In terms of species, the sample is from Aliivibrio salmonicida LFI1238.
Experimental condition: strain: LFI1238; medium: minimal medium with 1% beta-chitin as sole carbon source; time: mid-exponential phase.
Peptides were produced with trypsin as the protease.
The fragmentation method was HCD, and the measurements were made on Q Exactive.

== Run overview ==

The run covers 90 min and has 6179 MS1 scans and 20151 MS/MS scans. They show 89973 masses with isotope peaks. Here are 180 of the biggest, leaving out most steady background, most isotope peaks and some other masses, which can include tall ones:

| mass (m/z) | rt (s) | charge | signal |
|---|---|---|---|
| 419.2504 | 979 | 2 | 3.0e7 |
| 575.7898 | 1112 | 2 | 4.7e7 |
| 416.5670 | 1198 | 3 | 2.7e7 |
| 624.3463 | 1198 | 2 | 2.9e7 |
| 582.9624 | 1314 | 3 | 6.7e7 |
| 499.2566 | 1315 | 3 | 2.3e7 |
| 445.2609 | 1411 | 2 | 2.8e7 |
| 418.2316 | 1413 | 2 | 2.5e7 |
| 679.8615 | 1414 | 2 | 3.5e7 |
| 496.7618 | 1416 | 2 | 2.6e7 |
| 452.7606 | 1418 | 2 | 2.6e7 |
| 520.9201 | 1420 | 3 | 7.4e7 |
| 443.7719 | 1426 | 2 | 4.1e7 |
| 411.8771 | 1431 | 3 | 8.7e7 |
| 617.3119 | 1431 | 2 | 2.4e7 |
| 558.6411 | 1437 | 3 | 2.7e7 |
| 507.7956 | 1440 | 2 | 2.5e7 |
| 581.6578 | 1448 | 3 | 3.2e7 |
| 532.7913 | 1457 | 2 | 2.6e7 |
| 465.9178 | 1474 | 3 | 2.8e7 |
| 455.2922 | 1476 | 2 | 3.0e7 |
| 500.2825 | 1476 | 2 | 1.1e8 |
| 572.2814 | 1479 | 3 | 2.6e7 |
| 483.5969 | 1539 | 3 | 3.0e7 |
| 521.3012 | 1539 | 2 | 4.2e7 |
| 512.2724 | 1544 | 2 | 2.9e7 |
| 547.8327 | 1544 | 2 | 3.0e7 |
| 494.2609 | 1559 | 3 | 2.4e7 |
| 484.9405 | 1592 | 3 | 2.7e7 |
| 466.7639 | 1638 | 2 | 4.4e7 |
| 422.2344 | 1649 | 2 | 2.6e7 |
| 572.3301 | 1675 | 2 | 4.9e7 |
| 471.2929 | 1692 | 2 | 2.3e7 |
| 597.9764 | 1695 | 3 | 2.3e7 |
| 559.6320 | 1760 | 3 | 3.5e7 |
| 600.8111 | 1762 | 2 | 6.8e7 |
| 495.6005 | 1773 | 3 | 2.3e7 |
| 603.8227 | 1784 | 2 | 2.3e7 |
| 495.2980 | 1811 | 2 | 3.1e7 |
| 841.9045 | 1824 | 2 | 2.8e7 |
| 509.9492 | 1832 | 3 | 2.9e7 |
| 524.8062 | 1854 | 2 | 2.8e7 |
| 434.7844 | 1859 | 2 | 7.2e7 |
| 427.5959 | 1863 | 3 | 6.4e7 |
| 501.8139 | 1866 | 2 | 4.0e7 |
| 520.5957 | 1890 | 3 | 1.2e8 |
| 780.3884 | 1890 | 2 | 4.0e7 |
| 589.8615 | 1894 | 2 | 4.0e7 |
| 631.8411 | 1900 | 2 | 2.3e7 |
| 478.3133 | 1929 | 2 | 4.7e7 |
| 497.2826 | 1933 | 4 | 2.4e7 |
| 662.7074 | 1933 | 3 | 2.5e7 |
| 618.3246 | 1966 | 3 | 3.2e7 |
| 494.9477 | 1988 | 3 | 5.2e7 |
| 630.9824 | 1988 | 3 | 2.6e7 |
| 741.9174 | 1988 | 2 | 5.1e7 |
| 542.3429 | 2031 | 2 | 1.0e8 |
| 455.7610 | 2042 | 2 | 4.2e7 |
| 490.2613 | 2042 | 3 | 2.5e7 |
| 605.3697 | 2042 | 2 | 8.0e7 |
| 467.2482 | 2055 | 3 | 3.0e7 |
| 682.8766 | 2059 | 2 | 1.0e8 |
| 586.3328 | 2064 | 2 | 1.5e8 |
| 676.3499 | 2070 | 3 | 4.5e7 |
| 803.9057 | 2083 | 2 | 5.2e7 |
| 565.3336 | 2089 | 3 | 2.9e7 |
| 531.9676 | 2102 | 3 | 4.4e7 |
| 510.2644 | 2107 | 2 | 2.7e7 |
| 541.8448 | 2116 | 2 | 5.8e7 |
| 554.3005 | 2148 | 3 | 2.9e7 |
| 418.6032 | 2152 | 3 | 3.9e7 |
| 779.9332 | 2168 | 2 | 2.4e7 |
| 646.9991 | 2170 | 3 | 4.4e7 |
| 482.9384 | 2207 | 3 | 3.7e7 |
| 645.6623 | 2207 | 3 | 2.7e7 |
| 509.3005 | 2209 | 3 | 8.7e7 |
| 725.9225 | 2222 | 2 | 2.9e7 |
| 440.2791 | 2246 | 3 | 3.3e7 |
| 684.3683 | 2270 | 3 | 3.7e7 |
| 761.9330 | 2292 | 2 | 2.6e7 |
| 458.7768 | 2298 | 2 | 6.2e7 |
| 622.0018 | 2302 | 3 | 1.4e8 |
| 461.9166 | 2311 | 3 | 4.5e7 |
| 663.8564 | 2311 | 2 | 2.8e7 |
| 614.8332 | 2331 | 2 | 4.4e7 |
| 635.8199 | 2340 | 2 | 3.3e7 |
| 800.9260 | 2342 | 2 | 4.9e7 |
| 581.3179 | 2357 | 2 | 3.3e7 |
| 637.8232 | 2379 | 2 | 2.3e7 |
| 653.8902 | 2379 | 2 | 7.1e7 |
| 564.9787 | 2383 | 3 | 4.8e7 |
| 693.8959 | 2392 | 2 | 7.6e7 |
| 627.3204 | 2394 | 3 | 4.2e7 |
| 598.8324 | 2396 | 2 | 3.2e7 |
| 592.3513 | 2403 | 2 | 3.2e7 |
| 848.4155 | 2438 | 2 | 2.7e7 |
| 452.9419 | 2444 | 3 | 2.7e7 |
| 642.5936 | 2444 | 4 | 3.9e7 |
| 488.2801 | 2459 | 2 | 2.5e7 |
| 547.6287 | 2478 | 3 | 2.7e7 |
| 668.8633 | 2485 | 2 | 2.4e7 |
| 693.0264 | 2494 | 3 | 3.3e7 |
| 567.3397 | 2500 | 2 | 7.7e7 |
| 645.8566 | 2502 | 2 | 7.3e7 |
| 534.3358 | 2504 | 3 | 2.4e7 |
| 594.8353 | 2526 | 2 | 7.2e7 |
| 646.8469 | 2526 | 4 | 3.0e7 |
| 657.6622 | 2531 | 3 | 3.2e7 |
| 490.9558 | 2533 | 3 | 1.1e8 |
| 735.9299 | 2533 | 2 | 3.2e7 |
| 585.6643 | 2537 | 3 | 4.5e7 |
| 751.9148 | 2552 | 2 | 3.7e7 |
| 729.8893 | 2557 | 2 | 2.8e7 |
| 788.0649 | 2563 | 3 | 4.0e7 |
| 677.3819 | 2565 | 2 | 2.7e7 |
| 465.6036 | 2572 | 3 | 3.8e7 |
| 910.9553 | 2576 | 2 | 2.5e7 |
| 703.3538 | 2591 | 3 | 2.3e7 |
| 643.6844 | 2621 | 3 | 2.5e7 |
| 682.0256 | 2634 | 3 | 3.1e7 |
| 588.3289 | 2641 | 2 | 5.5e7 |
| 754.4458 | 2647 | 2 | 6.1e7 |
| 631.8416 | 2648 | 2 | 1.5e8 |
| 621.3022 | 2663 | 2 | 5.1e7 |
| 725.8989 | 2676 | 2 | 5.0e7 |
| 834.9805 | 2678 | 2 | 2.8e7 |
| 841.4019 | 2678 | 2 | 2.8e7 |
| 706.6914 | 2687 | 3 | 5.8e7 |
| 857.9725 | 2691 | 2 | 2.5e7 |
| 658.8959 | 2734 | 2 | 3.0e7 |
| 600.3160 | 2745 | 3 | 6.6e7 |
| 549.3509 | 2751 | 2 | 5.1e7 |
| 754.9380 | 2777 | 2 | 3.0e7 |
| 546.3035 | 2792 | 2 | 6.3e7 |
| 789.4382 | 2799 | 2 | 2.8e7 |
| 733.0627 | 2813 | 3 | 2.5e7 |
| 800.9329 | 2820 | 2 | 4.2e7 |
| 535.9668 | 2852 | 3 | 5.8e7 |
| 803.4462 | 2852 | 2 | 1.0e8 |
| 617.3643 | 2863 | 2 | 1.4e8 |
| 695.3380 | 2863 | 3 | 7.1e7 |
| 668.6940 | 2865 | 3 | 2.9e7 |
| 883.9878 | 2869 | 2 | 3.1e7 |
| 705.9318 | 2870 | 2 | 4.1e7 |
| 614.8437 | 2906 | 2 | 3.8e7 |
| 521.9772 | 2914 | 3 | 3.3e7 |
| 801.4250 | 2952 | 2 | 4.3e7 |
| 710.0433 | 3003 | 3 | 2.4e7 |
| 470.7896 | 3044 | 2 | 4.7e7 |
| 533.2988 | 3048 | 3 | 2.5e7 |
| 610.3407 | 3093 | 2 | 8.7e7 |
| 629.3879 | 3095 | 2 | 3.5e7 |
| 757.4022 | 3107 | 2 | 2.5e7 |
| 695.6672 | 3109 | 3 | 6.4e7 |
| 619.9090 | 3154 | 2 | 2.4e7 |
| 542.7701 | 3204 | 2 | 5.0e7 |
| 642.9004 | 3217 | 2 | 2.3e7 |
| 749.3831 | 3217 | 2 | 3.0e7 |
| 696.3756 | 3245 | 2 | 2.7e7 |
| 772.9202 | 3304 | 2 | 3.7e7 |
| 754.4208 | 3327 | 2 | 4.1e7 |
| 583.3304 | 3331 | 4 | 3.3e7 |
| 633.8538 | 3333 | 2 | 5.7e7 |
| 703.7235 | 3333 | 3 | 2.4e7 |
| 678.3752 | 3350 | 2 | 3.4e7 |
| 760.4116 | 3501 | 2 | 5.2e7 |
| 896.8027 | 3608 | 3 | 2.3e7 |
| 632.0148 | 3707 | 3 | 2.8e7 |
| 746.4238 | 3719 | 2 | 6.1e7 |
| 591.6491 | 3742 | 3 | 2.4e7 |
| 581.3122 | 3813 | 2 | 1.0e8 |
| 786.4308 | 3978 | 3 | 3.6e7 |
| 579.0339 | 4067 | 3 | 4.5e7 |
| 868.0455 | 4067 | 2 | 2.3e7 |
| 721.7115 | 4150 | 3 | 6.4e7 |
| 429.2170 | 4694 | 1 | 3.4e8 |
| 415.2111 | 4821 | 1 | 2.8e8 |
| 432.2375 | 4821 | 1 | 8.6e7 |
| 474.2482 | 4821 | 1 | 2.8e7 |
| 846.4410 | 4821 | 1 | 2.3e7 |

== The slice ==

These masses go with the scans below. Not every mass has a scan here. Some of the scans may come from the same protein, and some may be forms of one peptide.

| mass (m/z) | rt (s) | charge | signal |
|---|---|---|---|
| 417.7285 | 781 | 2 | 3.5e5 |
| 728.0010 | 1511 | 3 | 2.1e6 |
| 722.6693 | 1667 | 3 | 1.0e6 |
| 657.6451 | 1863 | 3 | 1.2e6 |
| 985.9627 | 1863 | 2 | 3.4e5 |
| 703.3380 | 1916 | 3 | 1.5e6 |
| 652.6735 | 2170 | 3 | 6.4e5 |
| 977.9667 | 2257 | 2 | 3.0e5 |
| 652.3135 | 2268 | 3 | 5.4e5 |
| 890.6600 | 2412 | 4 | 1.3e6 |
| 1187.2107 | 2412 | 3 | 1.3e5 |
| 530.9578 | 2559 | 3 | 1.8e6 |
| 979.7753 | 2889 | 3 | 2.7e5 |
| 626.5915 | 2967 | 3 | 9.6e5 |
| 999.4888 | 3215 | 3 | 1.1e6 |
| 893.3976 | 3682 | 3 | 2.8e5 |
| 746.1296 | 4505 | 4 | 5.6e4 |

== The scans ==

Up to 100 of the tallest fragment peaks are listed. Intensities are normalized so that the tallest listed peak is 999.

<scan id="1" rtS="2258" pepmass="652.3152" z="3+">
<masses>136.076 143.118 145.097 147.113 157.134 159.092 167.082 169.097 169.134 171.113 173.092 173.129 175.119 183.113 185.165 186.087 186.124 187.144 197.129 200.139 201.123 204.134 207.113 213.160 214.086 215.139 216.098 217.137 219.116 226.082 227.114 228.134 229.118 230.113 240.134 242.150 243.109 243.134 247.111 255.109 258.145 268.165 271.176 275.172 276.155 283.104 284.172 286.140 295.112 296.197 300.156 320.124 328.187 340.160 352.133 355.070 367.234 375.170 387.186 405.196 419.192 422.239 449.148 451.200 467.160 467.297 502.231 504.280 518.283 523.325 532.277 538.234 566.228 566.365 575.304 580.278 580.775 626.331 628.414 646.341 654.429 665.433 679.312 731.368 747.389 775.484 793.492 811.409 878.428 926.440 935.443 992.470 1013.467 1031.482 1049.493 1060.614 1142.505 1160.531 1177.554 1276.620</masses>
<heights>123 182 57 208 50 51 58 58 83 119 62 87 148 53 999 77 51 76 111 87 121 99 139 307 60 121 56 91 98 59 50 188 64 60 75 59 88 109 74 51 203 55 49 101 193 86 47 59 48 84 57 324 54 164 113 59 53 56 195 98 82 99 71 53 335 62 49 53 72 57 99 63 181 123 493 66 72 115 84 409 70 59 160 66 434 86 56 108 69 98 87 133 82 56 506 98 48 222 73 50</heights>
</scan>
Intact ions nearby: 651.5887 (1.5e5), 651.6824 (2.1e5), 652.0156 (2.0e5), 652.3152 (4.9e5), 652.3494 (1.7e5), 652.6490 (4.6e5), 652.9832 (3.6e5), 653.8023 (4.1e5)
Matched peaks: 147.113 = y1+ +K, 276.155 = y2+ +E, 405.196 = y3+ +E, 518.283 = y4+ +L, 575.304 = y5+ +G, 646.341 = y6+ +A, 747.389 = y7+ +T, 878.428 = y8+ +M, 935.443 = y9+ +G, 992.470 = y10+ +G, 1049.493 = y11+ +G, 1177.554 = y12+ +Q, 1276.620 = y13+ +V, 213.160 = b2+ +VI, 328.187 = b3+ +D, 532.277 = b5+ +GF, 679.312 = b6+ +M[Oxidation], 258.145 = y2-H2O+, 387.186 = y3-H2O+, 1031.482 = y11-H2O+, 1160.531 = y12-NH3+, 580.278 = y12-H2O++, 185.165 = a2+, 504.280 = a5+, 143.118 = GL-CO internal, 145.097 = TA-CO internal, 171.113 = GL internal, 173.092 = TA internal, 186.087 = QG internal, 200.139 = VQ-CO internal, 201.123 = ID-CO internal, 215.139 = LE-CO internal, 219.116 = M[Oxidation]V-CO internal, 228.134 = VQ internal, 229.118 = ID internal, 230.113 = TAG internal, 242.150 = AGL internal, 243.109 = QGG internal, 243.134 = LE internal, 247.111 = M[Oxidation]V internal, 286.140 = IDG internal, 295.112 = FM[Oxidation] internal, 300.156 = GLE internal, 320.124 = DGF internal, 352.133 = GFM[Oxidation] internal, 375.170 = M[Oxidation]VQ internal, 451.200 = GFM[Oxidation]V internal, 467.160 = DGFM[Oxidation] internal, 580.775 = y12-H2O++ M+1
Best hit: VIDGFM[Oxidation]VQGGGMTAGLEEK (secure)

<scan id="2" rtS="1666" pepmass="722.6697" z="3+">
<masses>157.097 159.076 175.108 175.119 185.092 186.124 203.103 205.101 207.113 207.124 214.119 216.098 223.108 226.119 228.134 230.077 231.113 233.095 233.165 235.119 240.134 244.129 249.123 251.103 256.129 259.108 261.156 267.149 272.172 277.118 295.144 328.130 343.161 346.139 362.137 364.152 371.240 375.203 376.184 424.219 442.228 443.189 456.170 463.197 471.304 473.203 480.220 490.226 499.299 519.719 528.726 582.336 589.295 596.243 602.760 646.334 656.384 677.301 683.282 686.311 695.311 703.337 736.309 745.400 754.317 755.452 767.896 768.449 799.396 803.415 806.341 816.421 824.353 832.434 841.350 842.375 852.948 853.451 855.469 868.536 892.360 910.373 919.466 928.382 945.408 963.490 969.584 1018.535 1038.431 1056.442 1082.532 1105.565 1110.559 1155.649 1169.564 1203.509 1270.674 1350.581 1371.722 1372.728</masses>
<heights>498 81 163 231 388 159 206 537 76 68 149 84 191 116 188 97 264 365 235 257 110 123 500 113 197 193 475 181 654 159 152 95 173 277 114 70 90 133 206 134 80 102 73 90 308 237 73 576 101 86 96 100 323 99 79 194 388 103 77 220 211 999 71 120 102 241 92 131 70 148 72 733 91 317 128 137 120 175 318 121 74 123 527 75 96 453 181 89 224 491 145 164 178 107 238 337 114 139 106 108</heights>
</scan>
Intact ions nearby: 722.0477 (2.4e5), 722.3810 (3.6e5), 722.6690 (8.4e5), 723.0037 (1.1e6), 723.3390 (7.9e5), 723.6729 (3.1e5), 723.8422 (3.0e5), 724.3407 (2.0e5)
Matched peaks: 261.156 = y2+ +NK, 376.184 = y3+ +D, 490.226 = y4+ +N, 589.295 = y5+ +V, 703.337 = y6+ +N, 816.421 = y7+ +I, 963.490 = y8+ +F, 1110.559 = y9+ +F, 233.095 = b2+ +TM, 362.137 = b3+ +E, 683.282 = b6+ +PHS, 754.317 = b7+ +A, 841.350 = b8+ +S, 928.382 = b9+ +S, 1056.442 = b10+ +Q, 528.726 = b10++, 1203.509 = b11+ +F, 1350.581 = b12+ +F, 244.129 = y2-NH3+, 473.203 = y4-NH3+, 686.311 = y6-NH3+, 799.396 = y7-NH3+, 736.309 = b7-H2O+, 910.373 = b9-H2O+, 1038.431 = b10-H2O+, 519.719 = b10-H2O++, 205.101 = a2+, 375.203 = FIN internal, 443.189 = NVND internal, 480.220 = PHSAS internal
Best hit: TMEPHSASSQFFINVNDNK (secure)
Apparently also in the isolation window: TTASVVAYTDGETLVGQPAKR (3+, m/z 722.05): 175.119 = y1+, 203.103 = b2+, 471.304 = y4+, 656.384 = y6+, 755.452 = y7+, 868.536 = y8+, 969.584 = y9+, 1155.649 = y11+, 1270.674 = y12+, 1371.722 = y13+

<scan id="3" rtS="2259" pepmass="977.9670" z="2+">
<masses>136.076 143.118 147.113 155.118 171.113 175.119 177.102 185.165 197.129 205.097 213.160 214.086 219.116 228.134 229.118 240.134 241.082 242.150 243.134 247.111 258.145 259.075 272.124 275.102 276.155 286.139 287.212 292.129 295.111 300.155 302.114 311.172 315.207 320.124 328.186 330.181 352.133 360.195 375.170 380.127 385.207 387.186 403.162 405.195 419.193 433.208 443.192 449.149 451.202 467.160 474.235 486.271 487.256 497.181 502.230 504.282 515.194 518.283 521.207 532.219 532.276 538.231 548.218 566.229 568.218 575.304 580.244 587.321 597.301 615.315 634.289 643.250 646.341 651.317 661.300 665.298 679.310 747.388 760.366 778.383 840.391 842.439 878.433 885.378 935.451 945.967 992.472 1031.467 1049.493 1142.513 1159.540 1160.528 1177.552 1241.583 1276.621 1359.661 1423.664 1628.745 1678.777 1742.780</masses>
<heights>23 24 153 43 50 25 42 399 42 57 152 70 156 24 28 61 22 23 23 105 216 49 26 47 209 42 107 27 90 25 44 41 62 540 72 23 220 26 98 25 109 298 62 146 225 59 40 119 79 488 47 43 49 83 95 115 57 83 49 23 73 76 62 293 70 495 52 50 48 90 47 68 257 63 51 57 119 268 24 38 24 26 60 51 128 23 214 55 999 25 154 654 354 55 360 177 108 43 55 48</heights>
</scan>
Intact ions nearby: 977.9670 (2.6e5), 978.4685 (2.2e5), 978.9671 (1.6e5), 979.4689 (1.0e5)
The same neutral mass as scan 1, in a different charge state and at about the same time. Shared peaks include scan 1's y6+, y7+, y8+, y9+, y10+, y11+, y12+ and y13+.
Matched peaks: 147.113 = y1+ +K, 276.155 = y2+ +E, 405.195 = y3+ +E, 518.283 = y4+ +L, 575.304 = y5+ +G, 646.341 = y6+ +A, 747.388 = y7+ +T, 878.433 = y8+ +M, 935.451 = y9+ +G, 992.472 = y10+ +G, 1049.493 = y11+ +G, 1177.552 = y12+ +Q, 1276.621 = y13+ +V, 1423.664 = y14+ +M[Oxidation], 1742.780 = y17+ +DGF, 213.160 = b2+ +VI, 328.186 = b3+ +D, 385.207 = b4+ +G, 532.276 = b5+ +F, 679.310 = b6+ +M[Oxidation], 778.383 = b7+ +V, 258.145 = y2-H2O+, 387.186 = y3-H2O+, 1159.540 = y12-H2O+, 1160.528 = y12-NH3+, 1359.661 = y14-CH4SO+, 1678.777 = y17-CH4SO+, 615.315 = b6-CH4SO+, 661.300 = b6-H2O+, 760.366 = b7-H2O+, 842.439 = b8-CH4SO+, 185.165 = a2+, 504.282 = a5+, 651.317 = a6+, 945.967 = prec-CH4SO++, 143.118 = GL-CO internal, 171.113 = GL internal, 177.102 = GF-CO internal, 205.097 = GF internal, 219.116 = M[Oxidation]V-CO internal, 228.134 = VQ internal, 229.118 = ID internal, 242.150 = AGL internal, 243.134 = LE internal, 247.111 = M[Oxidation]V internal, 286.139 = IDG internal, 295.111 = FM[Oxidation] internal, 300.155 = GLE internal, 320.124 = DGF internal, 352.133 = GFM[Oxidation] internal, 375.170 = M[Oxidation]VQ internal, 433.208 = IDGF internal, 451.202 = GFM[Oxidation]V internal, 467.160 = DGFM[Oxidation] internal
Best hit: VIDGFM[Oxidation]VQGGGMTAGLEEK (secure)

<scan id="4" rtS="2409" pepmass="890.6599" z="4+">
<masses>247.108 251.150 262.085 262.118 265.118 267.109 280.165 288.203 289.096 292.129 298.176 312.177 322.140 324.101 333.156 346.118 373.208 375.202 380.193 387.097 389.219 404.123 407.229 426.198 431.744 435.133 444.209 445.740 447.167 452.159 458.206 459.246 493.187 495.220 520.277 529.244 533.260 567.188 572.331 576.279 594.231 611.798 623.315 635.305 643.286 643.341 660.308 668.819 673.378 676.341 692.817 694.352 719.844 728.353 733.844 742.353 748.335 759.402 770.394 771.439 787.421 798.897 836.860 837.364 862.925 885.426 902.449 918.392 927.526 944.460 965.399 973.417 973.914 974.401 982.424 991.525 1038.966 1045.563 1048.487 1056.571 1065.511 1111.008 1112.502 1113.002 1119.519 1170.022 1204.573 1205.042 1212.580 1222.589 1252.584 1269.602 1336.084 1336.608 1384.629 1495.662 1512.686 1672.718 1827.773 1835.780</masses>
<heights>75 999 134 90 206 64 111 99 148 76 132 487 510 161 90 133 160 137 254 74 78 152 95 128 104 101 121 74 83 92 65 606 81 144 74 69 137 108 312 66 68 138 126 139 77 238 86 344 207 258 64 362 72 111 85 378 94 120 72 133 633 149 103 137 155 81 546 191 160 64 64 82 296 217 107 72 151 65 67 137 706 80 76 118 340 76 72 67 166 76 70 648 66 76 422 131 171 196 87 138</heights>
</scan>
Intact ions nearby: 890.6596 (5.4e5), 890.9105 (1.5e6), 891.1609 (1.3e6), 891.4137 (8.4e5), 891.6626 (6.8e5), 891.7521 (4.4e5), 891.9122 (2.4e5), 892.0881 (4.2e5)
Matched peaks: 312.177 = y2+ +HR, 459.246 = y3+ +F, 572.331 = y4+ +L, 673.378 = y5+ +T, 787.421 = y6+ +N, 902.449 = y7+ +D, 1065.511 = y8+ +Y, 533.260 = y8++, 1212.580 = y9+ +F, 1269.602 = y10+ +G, 635.305 = y10++, 1384.629 = y11+ +D, 692.817 = y11++, 1512.686 = y12+ +Q, 1672.718 = y13+ +C[Carbamidomethyl], 836.860 = y13++, 1835.780 = y14+ +Y, 918.392 = y14++, 982.424 = y15++ +Q, 1038.966 = y16++ +L, 1112.502 = y17++ +F, 1205.042 = y19++ +AN, 251.150 = b2+ +LH, 380.193 = b3+ +E, 495.220 = b4+ +D, 623.315 = b5+ +K, 694.352 = b6+ +A, 445.740 = b8++ +PV, 991.525 = b9+ +T, 576.279 = b10++ +C[Carbamidomethyl], 1222.589 = b11+ +A, 611.798 = b11++, 668.819 = b12++ +N, 742.353 = b13++ +F, 798.897 = b14++ +L, 862.925 = b15++ +Q, 944.460 = b16++ +Y, 770.394 = y6-NH3+, 885.426 = y7-NH3+, 1048.487 = y8-NH3+, 1252.584 = y10-NH3+, 1495.662 = y12-NH3+, 748.335 = y12-NH3++, 973.417 = y15-H2O++, 973.914 = y15-NH3++, 676.341 = b6-H2O+, 1204.573 = b11-H2O+, 660.308 = b12-NH3++, 733.844 = b13-NH3++, 262.085 = TC[Carbamidomethyl] internal, 262.118 = NF internal, 267.109 = HE internal, 280.165 = PVT-H2O internal, 289.096 = C[Carbamidomethyl]Q internal, 292.129 = QY internal, 298.176 = PVT internal, 324.101 = YC[Carbamidomethyl] internal, 333.156 = ANF internal, 346.118 = C[Carbamidomethyl]AN internal, 375.202 = NFL internal, 389.219 = FLQ internal, 404.123 = C[Carbamidomethyl]QD internal, 444.209 = EDKA internal, 447.167 = TC[Carbamidomethyl]AN internal, 452.159 = QYC[Carbamidomethyl] internal, 458.206 = PVTC[Carbamidomethyl] internal, 493.187 = C[Carbamidomethyl]ANF internal, 529.244 = PVTC[Carbamidomethyl]A internal, 567.188 = YC[Carbamidomethyl]QD internal, 643.286 = PVTC[Carbamidomethyl]AN internal, 837.364 = y13++ M+1, 1113.002 = y17++ M+1
Best hit: LHEDKAPVTC[Carbamidomethyl]ANFLQYC[Carbamidomethyl]QDGFYDNTLFHR (secure)
Apparently also in the isolation window: TYGLPTIVTNC[Carbamidomethyl]SNNYGPYHFPEK (3+, m/z 891.42): 265.118 = b2+, 322.140 = b3+, 373.208 = y3+, 520.277 = y4+, 1827.773 = y15+

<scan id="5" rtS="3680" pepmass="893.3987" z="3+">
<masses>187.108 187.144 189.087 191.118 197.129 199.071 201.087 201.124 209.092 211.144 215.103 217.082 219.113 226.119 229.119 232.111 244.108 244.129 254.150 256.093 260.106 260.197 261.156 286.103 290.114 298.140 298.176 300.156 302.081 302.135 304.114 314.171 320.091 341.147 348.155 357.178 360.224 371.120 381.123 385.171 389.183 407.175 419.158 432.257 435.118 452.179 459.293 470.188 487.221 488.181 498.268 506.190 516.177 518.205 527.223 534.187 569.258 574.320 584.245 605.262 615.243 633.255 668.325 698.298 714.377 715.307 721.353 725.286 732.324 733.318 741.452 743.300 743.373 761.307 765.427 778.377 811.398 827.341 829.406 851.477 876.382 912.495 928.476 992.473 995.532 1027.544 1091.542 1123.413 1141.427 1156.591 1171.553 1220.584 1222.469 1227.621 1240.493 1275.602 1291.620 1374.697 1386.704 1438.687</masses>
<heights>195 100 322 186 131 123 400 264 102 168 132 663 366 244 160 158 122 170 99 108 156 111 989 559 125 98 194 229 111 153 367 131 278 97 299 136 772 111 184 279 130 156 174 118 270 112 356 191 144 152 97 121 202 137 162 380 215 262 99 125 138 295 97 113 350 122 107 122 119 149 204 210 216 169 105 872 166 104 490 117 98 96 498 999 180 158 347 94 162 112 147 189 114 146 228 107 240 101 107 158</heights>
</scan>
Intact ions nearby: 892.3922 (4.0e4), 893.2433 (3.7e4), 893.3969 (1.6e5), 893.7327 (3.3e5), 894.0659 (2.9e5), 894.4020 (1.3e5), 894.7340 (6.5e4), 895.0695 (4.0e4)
Matched peaks: 261.156 = y2+ +NK, 360.224 = y3+ +V, 459.293 = y4+ +V, 574.320 = y5+ +D, 721.353 = y6+ +M[Oxidation], 778.377 = y7+ +G, 992.473 = y9+ +VD, 1091.542 = y10+ +V, 1220.584 = y11+ +E, 1291.620 = y12+ +A, 1438.687 = y13+ +F, 217.082 = b2+ +SE, 304.114 = b3+ +S, 518.205 = b5+ +VD, 761.307 = b7+ +GW, 1141.427 = b10+ +GYC[Carbamidomethyl], 1240.493 = b11+ +V, 244.129 = y2-NH3+, 714.377 = y7-CH4SO+, 829.406 = y8-CH4SO+, 876.382 = y8-NH3+, 928.476 = y9-CH4SO+, 1027.544 = y10-CH4SO+, 1156.591 = y11-CH4SO+, 1227.621 = y12-CH4SO+, 1374.697 = y13-CH4SO+, 199.071 = b2-H2O+, 286.103 = b3-H2O+, 385.171 = b4-H2O+, 743.300 = b7-H2O+, 1123.413 = b10-H2O+, 189.087 = a2+, 733.318 = a7+, 187.108 = SV internal, 191.118 = FA-CO internal, 201.087 = AE internal, 201.124 = EV-CO internal, 215.103 = VD internal, 219.113 = FA internal, 229.119 = EV internal, 232.111 = C[Carbamidomethyl]V-CO internal, 244.108 = GW internal, 260.106 = C[Carbamidomethyl]V internal, 300.156 = AEV internal, 302.135 = SVD internal, 314.171 = VVD internal, 320.091 = DGM[Oxidation] internal, 348.155 = FAE internal, 381.123 = GYC[Carbamidomethyl] internal, 407.175 = WGY internal, 419.158 = VDGM[Oxidation] internal, 435.118 = DGM[Oxidation]D internal
Best hit: SESVDGWGYC[Carbamidomethyl]VFAEVVDGM[Oxidation]DVVNK (secure)

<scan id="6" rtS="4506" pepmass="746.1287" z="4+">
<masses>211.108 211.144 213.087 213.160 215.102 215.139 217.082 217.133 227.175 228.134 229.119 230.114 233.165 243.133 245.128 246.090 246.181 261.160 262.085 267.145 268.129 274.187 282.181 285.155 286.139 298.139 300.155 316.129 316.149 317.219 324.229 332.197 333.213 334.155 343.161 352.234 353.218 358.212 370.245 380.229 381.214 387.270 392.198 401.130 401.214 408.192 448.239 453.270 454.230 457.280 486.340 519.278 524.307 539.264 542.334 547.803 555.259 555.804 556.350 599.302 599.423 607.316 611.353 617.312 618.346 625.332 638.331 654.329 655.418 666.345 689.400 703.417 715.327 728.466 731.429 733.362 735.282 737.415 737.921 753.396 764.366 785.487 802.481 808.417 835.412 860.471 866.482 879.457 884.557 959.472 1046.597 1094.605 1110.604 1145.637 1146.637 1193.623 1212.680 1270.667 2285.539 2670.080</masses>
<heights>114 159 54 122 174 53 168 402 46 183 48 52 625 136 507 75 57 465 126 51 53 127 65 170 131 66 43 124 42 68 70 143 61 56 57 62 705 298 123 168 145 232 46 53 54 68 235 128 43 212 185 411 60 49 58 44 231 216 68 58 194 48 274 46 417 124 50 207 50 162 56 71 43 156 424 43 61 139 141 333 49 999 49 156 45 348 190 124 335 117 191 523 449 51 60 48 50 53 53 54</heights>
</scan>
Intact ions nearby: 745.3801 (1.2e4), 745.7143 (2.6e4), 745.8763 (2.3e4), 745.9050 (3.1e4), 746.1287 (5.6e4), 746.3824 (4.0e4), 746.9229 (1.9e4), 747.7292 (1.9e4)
Matched peaks: no assignments
Best hit: no reliable match
Part of the spectrum fits: VDTSTLDNIMNM[Oxidation]VGELVLVR (3+, m/z 745.72): 215.102 = b2+, 274.187 = y2+, 316.149 = b3+, 387.270 = y3+, 486.340 = y4+, 599.423 = y5+, 617.312 = b6+, 728.466 = y6+, 785.487 = y7+, 884.557 = y8+, 959.472 = b9+, 1145.637 = y10+

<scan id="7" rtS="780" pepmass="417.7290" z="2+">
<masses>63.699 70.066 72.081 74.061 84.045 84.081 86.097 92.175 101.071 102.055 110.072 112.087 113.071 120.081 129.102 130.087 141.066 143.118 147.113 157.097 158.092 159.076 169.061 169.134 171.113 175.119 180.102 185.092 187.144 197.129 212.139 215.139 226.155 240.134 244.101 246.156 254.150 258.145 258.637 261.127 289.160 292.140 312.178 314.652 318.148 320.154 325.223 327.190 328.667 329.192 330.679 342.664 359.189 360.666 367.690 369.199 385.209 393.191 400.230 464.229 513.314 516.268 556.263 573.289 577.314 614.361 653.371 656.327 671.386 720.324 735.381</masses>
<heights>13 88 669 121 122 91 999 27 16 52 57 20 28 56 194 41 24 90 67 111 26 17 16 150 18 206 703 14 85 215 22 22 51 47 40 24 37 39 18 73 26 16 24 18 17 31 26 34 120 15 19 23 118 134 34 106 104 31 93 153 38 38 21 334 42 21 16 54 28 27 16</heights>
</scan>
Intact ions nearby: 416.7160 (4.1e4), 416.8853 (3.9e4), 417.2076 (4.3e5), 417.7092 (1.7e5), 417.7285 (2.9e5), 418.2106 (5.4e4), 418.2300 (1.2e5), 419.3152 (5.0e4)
Matched peaks: 175.119 = y1+ +R, 246.156 = y2+ +A, 393.191 = y3+ +M[Oxidation], 464.229 = y4+ +A, 577.314 = y5+ +L, 289.160 = y5++, 735.381 = y7+ +GT, 157.097 = b2+ +VG, 258.145 = b3+ +T, 158.092 = y1-NH3+, 329.192 = y3-CH4SO+, 400.230 = y4-CH4SO+, 513.314 = y5-CH4SO+, 614.361 = y6-CH4SO+, 330.679 = y6-H2O++, 671.386 = y7-CH4SO+, 359.189 = y7-H2O++, 240.134 = b3-H2O+, 129.102 = a2+, 141.066 = GT-H2O internal, 159.076 = GT internal, 187.144 = TL-CO internal, 197.129 = TL-H2O internal, 215.139 = TL internal, 72.081 = imm V, 74.061 = imm T, 86.097 = imm L/I, 112.087 = imm R-NH3
Best hit: VGTLAM[Oxidation]AR (secure)
Apparently also in the isolation window: LM[Oxidation]GFGHR (2+, m/z 417.21): 261.127 = b2+, 312.178 = y2+, 318.148 = b3+, 369.199 = y3+, 516.268 = y4+, 573.289 = y5+, 720.324 = y6+

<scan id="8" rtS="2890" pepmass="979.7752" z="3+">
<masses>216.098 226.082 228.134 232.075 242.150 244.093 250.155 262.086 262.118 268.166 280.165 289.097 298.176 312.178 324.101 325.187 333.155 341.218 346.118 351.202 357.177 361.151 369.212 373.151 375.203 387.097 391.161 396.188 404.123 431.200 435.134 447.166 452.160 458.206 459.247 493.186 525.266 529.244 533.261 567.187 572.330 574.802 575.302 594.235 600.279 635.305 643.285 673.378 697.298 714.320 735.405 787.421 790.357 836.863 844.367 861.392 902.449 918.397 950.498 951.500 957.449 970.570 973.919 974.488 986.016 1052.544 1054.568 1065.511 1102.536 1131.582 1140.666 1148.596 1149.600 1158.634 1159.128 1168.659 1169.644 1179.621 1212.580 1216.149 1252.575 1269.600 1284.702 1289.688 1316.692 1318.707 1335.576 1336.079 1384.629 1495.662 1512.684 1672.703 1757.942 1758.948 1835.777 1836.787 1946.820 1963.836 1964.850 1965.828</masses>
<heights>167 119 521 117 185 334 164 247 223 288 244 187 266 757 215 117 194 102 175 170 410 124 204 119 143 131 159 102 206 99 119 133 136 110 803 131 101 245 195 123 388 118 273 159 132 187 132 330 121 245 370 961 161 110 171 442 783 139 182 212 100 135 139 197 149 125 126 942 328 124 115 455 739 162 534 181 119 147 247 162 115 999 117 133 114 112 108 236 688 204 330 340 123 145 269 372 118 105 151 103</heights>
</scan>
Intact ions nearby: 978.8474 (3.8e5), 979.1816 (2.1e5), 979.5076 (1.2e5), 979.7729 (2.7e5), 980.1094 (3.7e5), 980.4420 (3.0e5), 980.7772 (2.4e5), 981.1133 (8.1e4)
Against scan 4, the neutral mass is about 622.31 Da lighter. Shared peaks include that scan's y10+, y10++, y11+, y12+, y13+, y13++, y14+ and y14++. Moved by the same mass: that scan's b9+ to 369.212 (b4+ here), b11+ to 600.279 (b6+ here).
Matched peaks: 312.178 = y2+ +HR, 459.247 = y3+ +F, 572.330 = y4+ +L, 673.378 = y5+ +T, 787.421 = y6+ +N, 902.449 = y7+ +D, 1065.511 = y8+ +Y, 533.261 = y8++, 1212.580 = y9+ +F, 1269.600 = y10+ +G, 635.305 = y10++, 1384.629 = y11+ +D, 1512.684 = y12+ +Q, 1672.703 = y13+ +C[Carbamidomethyl], 836.863 = y13++, 1835.777 = y14+ +Y, 918.397 = y14++, 1963.836 = y15+ +Q, 1335.576 = y21++, 268.166 = b3+ +APV, 369.212 = b4+ +T, 529.244 = b5+ +C[Carbamidomethyl], 600.279 = b6+ +A, 714.320 = b7+ +N, 861.392 = b8+ +F, 1102.536 = b10+ +LQ, 1252.575 = y10-NH3+, 1495.662 = y12-NH3+, 1946.820 = y15-NH3+, 973.919 = y15-NH3++, 250.155 = b3-H2O+, 351.202 = b4-H2O+, 697.298 = b7-NH3+, 844.367 = b8-NH3+, 957.449 = b9-NH3+, 341.218 = a4+, 216.098 = NT internal, 232.075 = C[Carbamidomethyl]A internal, 242.150 = LQ internal, 244.093 = QD internal, 262.086 = TC[Carbamidomethyl] internal, 262.118 = NF internal, 280.165 = PVT-H2O internal, 289.097 = C[Carbamidomethyl]Q internal, 298.176 = PVT internal, 324.101 = YC[Carbamidomethyl] internal, 333.155 = ANF internal, 346.118 = C[Carbamidomethyl]AN internal, 361.151 = VTC[Carbamidomethyl] internal, 375.203 = NFL internal, 404.123 = C[Carbamidomethyl]QD internal, 447.166 = TC[Carbamidomethyl]AN internal, 452.160 = QYC[Carbamidomethyl] internal, 458.206 = PVTC[Carbamidomethyl] internal, 493.186 = C[Carbamidomethyl]ANF internal, 567.187 = YC[Carbamidomethyl]QD internal, 643.285 = PVTC[Carbamidomethyl]AN internal, 1336.079 = y21++ M+1, 1836.787 = y14+ M+1, 1964.850 = y15+ M+1
Best hit: APVTC[Carbamidomethyl]ANFLQYC[Carbamidomethyl]QDGFYDNTLFHR (secure)
Apparently also in the isolation window: INEFNPTADRPFVLGLPTGGTPLNTYK (3+, m/z 978.18): 228.134 = b2+, 357.177 = b3+, 525.266 = y4+, 735.405 = y6+, 950.498 = y9+, 1148.596 = y11+, 1318.707 = y13+

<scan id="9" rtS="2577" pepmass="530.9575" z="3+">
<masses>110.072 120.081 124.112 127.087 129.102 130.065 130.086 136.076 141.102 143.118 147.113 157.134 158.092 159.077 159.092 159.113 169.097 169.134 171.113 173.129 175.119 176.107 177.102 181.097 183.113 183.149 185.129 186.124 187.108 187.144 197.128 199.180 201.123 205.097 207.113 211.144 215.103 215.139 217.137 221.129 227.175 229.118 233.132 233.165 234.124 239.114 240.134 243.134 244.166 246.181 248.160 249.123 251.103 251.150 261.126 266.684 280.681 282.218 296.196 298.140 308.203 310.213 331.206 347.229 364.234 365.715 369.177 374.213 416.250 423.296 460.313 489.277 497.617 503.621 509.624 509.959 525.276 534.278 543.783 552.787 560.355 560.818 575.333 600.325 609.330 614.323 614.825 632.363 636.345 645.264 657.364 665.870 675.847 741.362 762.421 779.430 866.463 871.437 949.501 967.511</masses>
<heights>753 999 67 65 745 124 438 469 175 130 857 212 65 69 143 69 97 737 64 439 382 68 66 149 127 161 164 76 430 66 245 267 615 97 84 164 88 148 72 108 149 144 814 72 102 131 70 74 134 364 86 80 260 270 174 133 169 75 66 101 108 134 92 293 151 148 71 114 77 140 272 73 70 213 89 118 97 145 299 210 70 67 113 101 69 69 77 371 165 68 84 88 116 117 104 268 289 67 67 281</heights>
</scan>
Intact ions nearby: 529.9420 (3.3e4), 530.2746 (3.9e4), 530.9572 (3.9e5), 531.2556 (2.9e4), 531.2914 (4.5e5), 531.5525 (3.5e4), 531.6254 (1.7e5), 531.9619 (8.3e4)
Matched peaks: 147.113 = y1+ +K, 246.181 = y2+ +V, 347.229 = y3+ +T, 460.313 = y4+ +I, 632.363 = y6+ +GD, 779.430 = y7+ +F, 866.463 = y8+ +S, 967.511 = y9+ +T, 552.787 = y10++ +H, 609.330 = y11++ +L, 665.870 = y12++ +I, 261.126 = b2+ +M[Oxidation]I, 374.213 = b3+ +I, 129.102 = y1-H2O+, 130.086 = y1-NH3+, 949.501 = y9-H2O+, 543.783 = y10-H2O++, 600.325 = y11-H2O++, 657.364 = y12-NH3++, 197.128 = b2-CH4SO+, 310.213 = b3-CH4SO+, 423.296 = b4-CH4SO+, 560.355 = b5-CH4SO+, 233.132 = a2+, 509.624 = prec-CH4SO+++, 525.276 = prec-NH3+++, 364.234 = ILH internal, 110.072 = imm H, 120.081 = imm F, 509.959 = prec-CH4SO+++ M+1
Best hit: M[Oxidation]IILHTSFGDITVK (secure)

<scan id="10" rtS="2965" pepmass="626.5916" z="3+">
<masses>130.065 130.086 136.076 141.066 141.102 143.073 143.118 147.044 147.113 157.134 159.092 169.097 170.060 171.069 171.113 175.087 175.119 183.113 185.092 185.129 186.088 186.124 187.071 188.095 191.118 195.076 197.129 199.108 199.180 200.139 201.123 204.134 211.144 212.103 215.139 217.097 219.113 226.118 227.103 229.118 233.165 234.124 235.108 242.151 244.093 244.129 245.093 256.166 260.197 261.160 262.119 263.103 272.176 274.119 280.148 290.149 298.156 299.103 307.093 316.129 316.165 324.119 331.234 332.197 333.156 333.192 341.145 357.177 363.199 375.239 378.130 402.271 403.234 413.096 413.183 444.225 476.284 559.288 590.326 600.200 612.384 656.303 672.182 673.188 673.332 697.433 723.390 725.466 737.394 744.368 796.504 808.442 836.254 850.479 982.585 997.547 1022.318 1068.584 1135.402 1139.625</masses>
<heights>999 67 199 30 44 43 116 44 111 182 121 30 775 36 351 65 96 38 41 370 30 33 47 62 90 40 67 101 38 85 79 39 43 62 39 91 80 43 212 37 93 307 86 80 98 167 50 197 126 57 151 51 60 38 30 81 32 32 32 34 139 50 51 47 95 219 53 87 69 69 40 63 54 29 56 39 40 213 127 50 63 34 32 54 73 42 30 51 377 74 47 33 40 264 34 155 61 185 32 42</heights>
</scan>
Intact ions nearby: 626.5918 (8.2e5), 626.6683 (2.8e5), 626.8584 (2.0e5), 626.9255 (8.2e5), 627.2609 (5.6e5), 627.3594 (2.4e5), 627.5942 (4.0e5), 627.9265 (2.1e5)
Matched peaks: no assignments
Best hit: not identified

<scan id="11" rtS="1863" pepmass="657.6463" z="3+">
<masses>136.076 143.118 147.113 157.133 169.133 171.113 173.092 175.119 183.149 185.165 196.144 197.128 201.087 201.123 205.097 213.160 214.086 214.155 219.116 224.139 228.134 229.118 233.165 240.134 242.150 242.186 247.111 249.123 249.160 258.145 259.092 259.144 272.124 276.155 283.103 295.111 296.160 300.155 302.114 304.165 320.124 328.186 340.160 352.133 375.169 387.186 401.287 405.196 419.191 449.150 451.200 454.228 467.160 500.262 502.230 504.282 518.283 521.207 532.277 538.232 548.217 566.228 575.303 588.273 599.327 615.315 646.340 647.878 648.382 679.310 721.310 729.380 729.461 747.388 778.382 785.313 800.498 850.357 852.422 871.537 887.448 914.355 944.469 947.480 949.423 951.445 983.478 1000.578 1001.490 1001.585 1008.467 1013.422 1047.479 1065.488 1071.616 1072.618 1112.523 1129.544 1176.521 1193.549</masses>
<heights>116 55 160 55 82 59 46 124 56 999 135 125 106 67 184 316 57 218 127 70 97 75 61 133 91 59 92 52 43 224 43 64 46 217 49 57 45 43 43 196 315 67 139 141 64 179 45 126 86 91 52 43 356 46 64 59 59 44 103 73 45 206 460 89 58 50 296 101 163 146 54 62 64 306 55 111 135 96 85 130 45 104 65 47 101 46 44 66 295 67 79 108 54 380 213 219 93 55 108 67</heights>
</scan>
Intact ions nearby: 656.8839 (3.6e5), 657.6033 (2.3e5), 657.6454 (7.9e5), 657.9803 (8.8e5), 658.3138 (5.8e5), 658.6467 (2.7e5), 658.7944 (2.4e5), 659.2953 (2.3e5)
Against scan 1, this peptide measures about 15.99 Da heavier. Recurring here: scan 1's b6+, y1+, y2+, y3+, y4+, y5+, y6+ and y7+. Moved by the same mass: scan 1's y9+ to 951.445, y10+ to 1008.467, y11+ to 1065.488, y12+ to 1193.549.
Matched peaks: 147.113 = y1+ +K, 276.155 = y2+ +E, 405.196 = y3+ +E, 518.283 = y4+ +L, 575.303 = y5+ +G, 646.340 = y6+ +A, 747.388 = y7+ +T, 951.445 = y9+ +GM[Oxidation], 1008.467 = y10+ +G, 1065.488 = y11+ +G, 1193.549 = y12+ +Q, 213.160 = b2+ +VI, 328.186 = b3+ +D, 532.277 = b5+ +GF, 679.310 = b6+ +M[Oxidation], 778.382 = b7+ +V, 258.145 = y2-H2O+, 387.186 = y3-H2O+, 729.380 = y7-H2O+, 887.448 = y9-CH4SO+, 944.469 = y10-CH4SO+, 1001.490 = y11-CH4SO+, 1047.479 = y11-H2O+, 1129.544 = y12-CH4SO+, 1176.521 = y12-NH3+, 588.273 = y12-H2O++, 615.315 = b6-CH4SO+, 185.165 = a2+, 504.282 = a5+, 242.150 = AGL internal, 300.155 = GLE internal, 320.124 = DGF internal, 352.133 = GFM[Oxidation] internal, 375.169 = M[Oxidation]VQ internal, 451.200 = GFM[Oxidation]V internal, 467.160 = DGFM[Oxidation] internal
Best hit: VIDGFM[Oxidation]VQGGGM[Oxidation]TAGLEEK (secure)

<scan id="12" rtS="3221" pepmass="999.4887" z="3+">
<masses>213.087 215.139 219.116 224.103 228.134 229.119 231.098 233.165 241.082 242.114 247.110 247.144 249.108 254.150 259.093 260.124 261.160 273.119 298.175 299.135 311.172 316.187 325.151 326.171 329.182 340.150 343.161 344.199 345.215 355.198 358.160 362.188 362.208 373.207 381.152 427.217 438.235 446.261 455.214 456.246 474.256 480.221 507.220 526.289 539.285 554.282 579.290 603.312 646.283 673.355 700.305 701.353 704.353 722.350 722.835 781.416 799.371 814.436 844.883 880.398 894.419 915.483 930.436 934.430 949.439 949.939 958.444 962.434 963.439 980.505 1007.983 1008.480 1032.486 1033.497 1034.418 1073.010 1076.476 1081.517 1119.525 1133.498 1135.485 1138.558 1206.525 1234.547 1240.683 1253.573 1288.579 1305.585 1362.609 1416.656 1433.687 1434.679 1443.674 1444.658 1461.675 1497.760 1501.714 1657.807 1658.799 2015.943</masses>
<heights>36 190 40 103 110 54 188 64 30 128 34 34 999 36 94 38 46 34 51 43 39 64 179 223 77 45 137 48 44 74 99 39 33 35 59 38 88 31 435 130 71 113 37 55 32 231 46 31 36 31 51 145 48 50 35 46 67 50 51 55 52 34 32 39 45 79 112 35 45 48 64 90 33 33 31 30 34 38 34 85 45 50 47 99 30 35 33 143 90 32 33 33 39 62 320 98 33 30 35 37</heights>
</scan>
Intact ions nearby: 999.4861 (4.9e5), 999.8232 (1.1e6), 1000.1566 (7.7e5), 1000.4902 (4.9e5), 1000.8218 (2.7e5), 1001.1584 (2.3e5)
Matched peaks: 249.108 = y2+ +TE, 362.188 = y3+ +I, 722.350 = y7+, 228.134 = b3+ +GVA, 329.182 = b4+ +T, 1119.525 = b11+, 1362.609 = b13+ +QD, 1461.675 = b14+ +V, 1657.807 = b16+ +PV, 958.444 = b18++ +EE, 1007.983 = b19++ +V, 1081.517 = b20++ +F, 231.098 = y2-H2O+, 704.353 = y7-H2O+, 311.172 = b4-H2O+, 646.283 = b7-NH3+, 1443.674 = b14-H2O+, 1444.658 = b14-NH3+, 722.835 = b14-NH3++, 949.439 = b18-H2O++, 949.939 = b18-NH3++, 1073.010 = b20-NH3++, 1433.687 = a14+, 242.114 = TGT-H2O internal, 260.124 = TGT internal, 273.119 = TGN internal, 298.175 = TTI-H2O internal, 316.187 = TTI internal, 326.171 = PVE internal, 340.150 = VEE-H2O internal, 343.161 = QDV internal, 344.199 = FIT-H2O internal, 358.160 = VEE internal, 362.208 = FIT internal, 373.207 = ITGT internal, 381.152 = HQD internal, 455.214 = PVEE internal, 480.221 = VHQD internal, 554.282 = PVEEV internal, 701.353 = PVEEVF internal, 1008.480 = b19++ M+1, 1434.679 = a14+ M+1, 1658.799 = b16+ M+1
Best hit: GVATGNYGYVHQDVPVEEVFITGTTITE (probable)

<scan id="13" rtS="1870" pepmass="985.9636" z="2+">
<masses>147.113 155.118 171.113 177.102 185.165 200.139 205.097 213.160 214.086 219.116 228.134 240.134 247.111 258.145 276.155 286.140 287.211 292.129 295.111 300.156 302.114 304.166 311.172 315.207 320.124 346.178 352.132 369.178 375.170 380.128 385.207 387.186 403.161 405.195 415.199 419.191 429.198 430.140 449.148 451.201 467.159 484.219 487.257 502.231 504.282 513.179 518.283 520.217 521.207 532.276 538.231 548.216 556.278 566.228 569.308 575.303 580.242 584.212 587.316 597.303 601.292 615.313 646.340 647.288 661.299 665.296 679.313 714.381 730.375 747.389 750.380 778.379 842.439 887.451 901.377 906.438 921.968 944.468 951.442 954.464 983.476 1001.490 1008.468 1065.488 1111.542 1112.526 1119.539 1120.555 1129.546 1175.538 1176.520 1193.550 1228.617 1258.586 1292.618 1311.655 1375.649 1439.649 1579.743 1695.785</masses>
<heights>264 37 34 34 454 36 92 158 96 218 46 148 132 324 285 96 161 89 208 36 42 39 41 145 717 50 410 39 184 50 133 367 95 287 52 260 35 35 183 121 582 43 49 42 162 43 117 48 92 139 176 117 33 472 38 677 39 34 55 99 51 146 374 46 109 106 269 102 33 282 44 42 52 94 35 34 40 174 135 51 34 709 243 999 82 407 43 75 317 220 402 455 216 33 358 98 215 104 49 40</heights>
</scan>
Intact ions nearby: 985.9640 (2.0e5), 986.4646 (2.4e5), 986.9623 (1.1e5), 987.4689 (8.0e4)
The same neutral mass as scan 11, in a different charge state and at about the same time. Shared peaks include scan 11's y4+, y5+, y6+, y7+, y9+, y10+, y11+ and y12+.
Matched peaks: 147.113 = y1+ +K, 276.155 = y2+ +E, 405.195 = y3+ +E, 518.283 = y4+ +L, 575.303 = y5+ +G, 646.340 = y6+ +A, 747.389 = y7+ +T, 951.442 = y9+ +GM[Oxidation], 1008.468 = y10+ +G, 1065.488 = y11+ +G, 1193.550 = y12+ +Q, 1292.618 = y13+ +V, 1439.649 = y14+ +M[Oxidation], 213.160 = b2+ +VI, 385.207 = b4+ +DG, 532.276 = b5+ +F, 679.313 = b6+ +M[Oxidation], 778.379 = b7+ +V, 906.438 = b8+ +Q, 1695.785 = b17+, 258.145 = y2-H2O+, 387.186 = y3-H2O+, 887.451 = y9-CH4SO+, 944.468 = y10-CH4SO+, 1001.490 = y11-CH4SO+, 1129.546 = y12-CH4SO+, 1175.538 = y12-H2O+, 1176.520 = y12-NH3+, 1228.617 = y13-CH4SO+, 1375.649 = y14-CH4SO+, 1579.743 = y16-CH4SO+, 615.313 = b6-CH4SO+, 661.299 = b6-H2O+, 714.381 = b7-CH4SO+, 842.439 = b8-CH4SO+, 185.165 = a2+, 504.282 = a5+, 750.380 = a7+, 171.113 = GL internal, 177.102 = GF-CO internal, 200.139 = VQ-CO internal, 205.097 = GF internal, 219.116 = M[Oxidation]V-CO internal, 228.134 = VQ internal, 247.111 = M[Oxidation]V internal, 286.140 = IDG internal, 295.111 = FM[Oxidation] internal, 300.156 = GLE internal, 320.124 = DGF internal, 352.132 = GFM[Oxidation] internal, 375.170 = M[Oxidation]VQ internal, 429.198 = GLEE internal, 451.201 = GFM[Oxidation]V internal, 467.159 = DGFM[Oxidation] internal
Best hit: VIDGFM[Oxidation]VQGGGM[Oxidation]TAGLEEK (secure)

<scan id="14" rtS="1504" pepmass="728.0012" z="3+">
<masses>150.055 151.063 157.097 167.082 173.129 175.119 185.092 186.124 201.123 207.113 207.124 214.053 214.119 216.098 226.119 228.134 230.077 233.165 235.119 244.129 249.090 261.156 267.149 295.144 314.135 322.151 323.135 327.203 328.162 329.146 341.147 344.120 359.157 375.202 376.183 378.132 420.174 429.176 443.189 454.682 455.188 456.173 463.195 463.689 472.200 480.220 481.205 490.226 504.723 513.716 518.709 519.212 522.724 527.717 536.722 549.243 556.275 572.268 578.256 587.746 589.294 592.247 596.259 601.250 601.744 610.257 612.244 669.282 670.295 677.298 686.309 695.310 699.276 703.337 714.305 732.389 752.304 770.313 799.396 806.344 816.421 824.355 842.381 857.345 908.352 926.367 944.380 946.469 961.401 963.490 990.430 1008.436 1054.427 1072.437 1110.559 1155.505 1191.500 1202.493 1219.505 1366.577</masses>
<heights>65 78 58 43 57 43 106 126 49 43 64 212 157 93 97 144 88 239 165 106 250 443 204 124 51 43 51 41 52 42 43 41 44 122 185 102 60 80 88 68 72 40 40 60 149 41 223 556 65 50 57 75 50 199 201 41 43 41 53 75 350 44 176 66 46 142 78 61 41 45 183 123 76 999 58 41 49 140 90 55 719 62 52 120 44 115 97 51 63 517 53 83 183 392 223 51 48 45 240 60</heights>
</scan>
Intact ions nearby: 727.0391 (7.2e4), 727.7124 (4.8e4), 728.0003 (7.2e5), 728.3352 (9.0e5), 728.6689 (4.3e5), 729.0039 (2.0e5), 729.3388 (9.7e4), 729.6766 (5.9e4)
Against scan 2, this peptide measures about 15.99 Da heavier. Recurring here: that scan's y2+, y3+, y4+, y5+, y6+, y7+, y8+ and y9+. Shifted by that mass: that scan's b2+ to 249.090, b3+ to 378.132, b6+ to 699.276, b7+ to 770.313, b8+ to 857.345.
Matched peaks: 261.156 = y2+ +NK, 376.183 = y3+ +D, 490.226 = y4+ +N, 589.294 = y5+ +V, 703.337 = y6+ +N, 816.421 = y7+ +I, 963.490 = y8+ +F, 1110.559 = y9+ +F, 249.090 = b2+ +TM[Oxidation], 378.132 = b3+ +E, 612.244 = b5+ +PH, 699.276 = b6+ +S, 770.313 = b7+ +A, 857.345 = b8+ +S, 429.176 = b8++, 944.380 = b9+ +S, 1072.437 = b10+ +Q, 536.722 = b10++, 1219.505 = b11+ +F, 610.257 = b11++, 1366.577 = b12+ +F, 244.129 = y2-NH3+, 359.157 = y3-NH3+, 572.268 = y5-NH3+, 686.309 = y6-NH3+, 799.396 = y7-NH3+, 946.469 = y8-NH3+, 185.092 = b2-CH4SO+, 314.135 = b3-CH4SO+, 752.304 = b7-H2O+, 420.174 = b8-H2O++, 926.367 = b9-H2O+, 463.689 = b9-H2O++, 1008.436 = b10-CH4SO+, 1054.427 = b10-H2O+, 527.717 = b10-H2O++, 1155.505 = b11-CH4SO+, 601.250 = b11-H2O++, 601.744 = b11-NH3++, 186.124 = NV-CO internal, 207.124 = PH-CO internal, 214.119 = NV internal, 216.098 = SQ internal, 228.134 = IN internal, 230.077 = ND internal, 235.119 = PH internal, 267.149 = FF-CO internal, 295.144 = FF internal, 322.151 = PHS internal, 327.203 = INV internal, 328.162 = NVN internal, 329.146 = VND internal, 344.120 = NDN internal, 375.202 = FIN internal, 443.189 = NVND internal, 480.220 = PHSAS internal
Best hit: TM[Oxidation]EPHSASSQFFINVNDNK (secure)

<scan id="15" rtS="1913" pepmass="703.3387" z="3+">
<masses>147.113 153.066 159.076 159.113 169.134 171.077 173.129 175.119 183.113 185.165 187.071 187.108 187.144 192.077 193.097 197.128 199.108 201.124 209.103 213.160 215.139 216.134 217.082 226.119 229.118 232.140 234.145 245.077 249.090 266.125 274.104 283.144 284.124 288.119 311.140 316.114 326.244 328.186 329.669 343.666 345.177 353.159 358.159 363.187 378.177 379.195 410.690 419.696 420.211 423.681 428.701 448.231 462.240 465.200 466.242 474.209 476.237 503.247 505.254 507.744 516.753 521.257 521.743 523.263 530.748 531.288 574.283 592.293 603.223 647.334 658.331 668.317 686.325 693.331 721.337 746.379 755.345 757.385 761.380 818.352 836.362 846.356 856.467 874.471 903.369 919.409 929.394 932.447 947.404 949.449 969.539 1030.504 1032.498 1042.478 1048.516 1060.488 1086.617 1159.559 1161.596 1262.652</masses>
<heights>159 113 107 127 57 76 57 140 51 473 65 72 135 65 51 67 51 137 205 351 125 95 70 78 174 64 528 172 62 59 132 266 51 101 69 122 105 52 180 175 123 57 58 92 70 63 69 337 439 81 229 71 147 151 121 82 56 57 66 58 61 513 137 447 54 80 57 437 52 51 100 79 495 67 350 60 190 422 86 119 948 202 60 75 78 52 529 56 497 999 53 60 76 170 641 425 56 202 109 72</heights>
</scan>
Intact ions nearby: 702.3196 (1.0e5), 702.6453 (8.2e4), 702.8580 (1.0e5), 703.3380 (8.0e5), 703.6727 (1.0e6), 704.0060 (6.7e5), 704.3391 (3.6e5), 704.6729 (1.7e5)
Matched peaks: 147.113 = y1+ +K, 234.145 = y2+ +S, 363.187 = y3+ +E, 420.211 = y4+ +G, 521.257 = y5+ +T, 592.293 = y6+ +A, 721.337 = y7+ +E, 836.362 = y8+ +D, 949.449 = y9+ +L, 1048.516 = y10+ +V, 1161.596 = y11+ +L, 1262.652 = y12+ +T, 209.103 = b2+ +AH, 266.125 = b3+ +G, 353.159 = b4+ +S, 466.242 = b5+ +L, 523.263 = b6+ +G, 686.325 = b7+ +Y, 343.666 = b7++, 846.356 = b8+ +C[Carbamidomethyl], 423.681 = b8++, 947.404 = b9+ +T, 474.209 = b9++, 1060.488 = b10+ +L, 530.748 = b10++, 1159.559 = b11+ +V, 216.134 = y2-H2O+, 345.177 = y3-H2O+, 503.247 = y5-H2O+, 574.283 = y6-H2O+, 818.352 = y8-H2O+, 1030.504 = y10-H2O+, 448.231 = b5-H2O+, 505.254 = b6-H2O+, 668.317 = b7-H2O+, 929.394 = b9-H2O+, 465.200 = b9-H2O++, 1042.478 = b10-H2O+, 521.743 = b10-H2O++, 658.331 = a7+, 919.409 = a9+, 1032.498 = a10+, 159.076 = TG internal, 173.129 = SL-CO internal, 183.113 = SL-H2O internal, 185.165 = LV-CO internal, 187.071 = GE internal, 187.144 = TL-CO internal, 197.128 = TL-H2O internal, 201.124 = SL internal, 213.160 = LV internal, 215.139 = TL internal, 217.082 = ES internal, 229.118 = LD internal, 245.077 = DE internal, 274.104 = GES internal, 288.119 = TGE internal, 316.114 = DEA internal, 326.244 = LVL internal, 328.186 = VLD internal, 358.159 = LDE internal
Best hit: AHGSLGYC[Carbamidomethyl]TLVLDEATGESK (secure)

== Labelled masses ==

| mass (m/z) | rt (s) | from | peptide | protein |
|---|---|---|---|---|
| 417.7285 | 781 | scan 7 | VGTLAM[Oxidation]AR | ppiB |
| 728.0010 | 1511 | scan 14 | TM[Oxidation]EPHSASSQFFINVNDNK | ppiB |
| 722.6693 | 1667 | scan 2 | TMEPHSASSQFFINVNDNK | ppiB |
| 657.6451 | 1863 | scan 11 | VIDGFM[Oxidation]VQGGGM[Oxidation]TAGLEEK | ppiB |
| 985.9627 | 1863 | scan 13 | VIDGFM[Oxidation]VQGGGM[Oxidation]TAGLEEK | ppiB |
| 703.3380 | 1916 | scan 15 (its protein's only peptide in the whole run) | AHGSLGYC[Carbamidomethyl]TLVLDEATGESK | RNA binding protein (B6ERJ2) (rests on one peptide) |
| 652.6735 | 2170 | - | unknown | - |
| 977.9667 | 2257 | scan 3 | VIDGFM[Oxidation]VQGGGMTAGLEEK | ppiB |
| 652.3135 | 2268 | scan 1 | VIDGFM[Oxidation]VQGGGMTAGLEEK | ppiB |
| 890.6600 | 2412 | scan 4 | LHEDKAPVTC[Carbamidomethyl]ANFLQYC[Carbamidomethyl]QDGFYDNTLFHR | ppiB |
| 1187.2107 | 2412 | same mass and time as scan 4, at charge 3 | LHEDKAPVTC[Carbamidomethyl]ANFLQYC[Carbamidomethyl]QDGFYDNTLFHR | ppiB |
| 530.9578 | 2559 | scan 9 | M[Oxidation]IILHTSFGDITVK | ppiB |
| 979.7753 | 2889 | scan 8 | APVTC[Carbamidomethyl]ANFLQYC[Carbamidomethyl]QDGFYDNTLFHR | ppiB |
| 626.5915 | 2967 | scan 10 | unknown | - |
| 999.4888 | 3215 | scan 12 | GVATGNYGYVHQDVPVEEVFITGTTITE | ppiB |
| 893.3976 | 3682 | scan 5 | SESVDGWGYC[Carbamidomethyl]VFAEVVDGM[Oxidation]DVVNK | ppiB |
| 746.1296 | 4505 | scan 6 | unknown | - |

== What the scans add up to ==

- Scans 1, 2, 3, 4, 5, 7, 8, 9, 11, 12, 13 and 14: 8 peptides of Peptidyl-prolyl cis-trans isomerase (ppiB, B6EH42). These scans cover residues 1-62, 80-106, 112-135 and 138-165 of its 165 residues.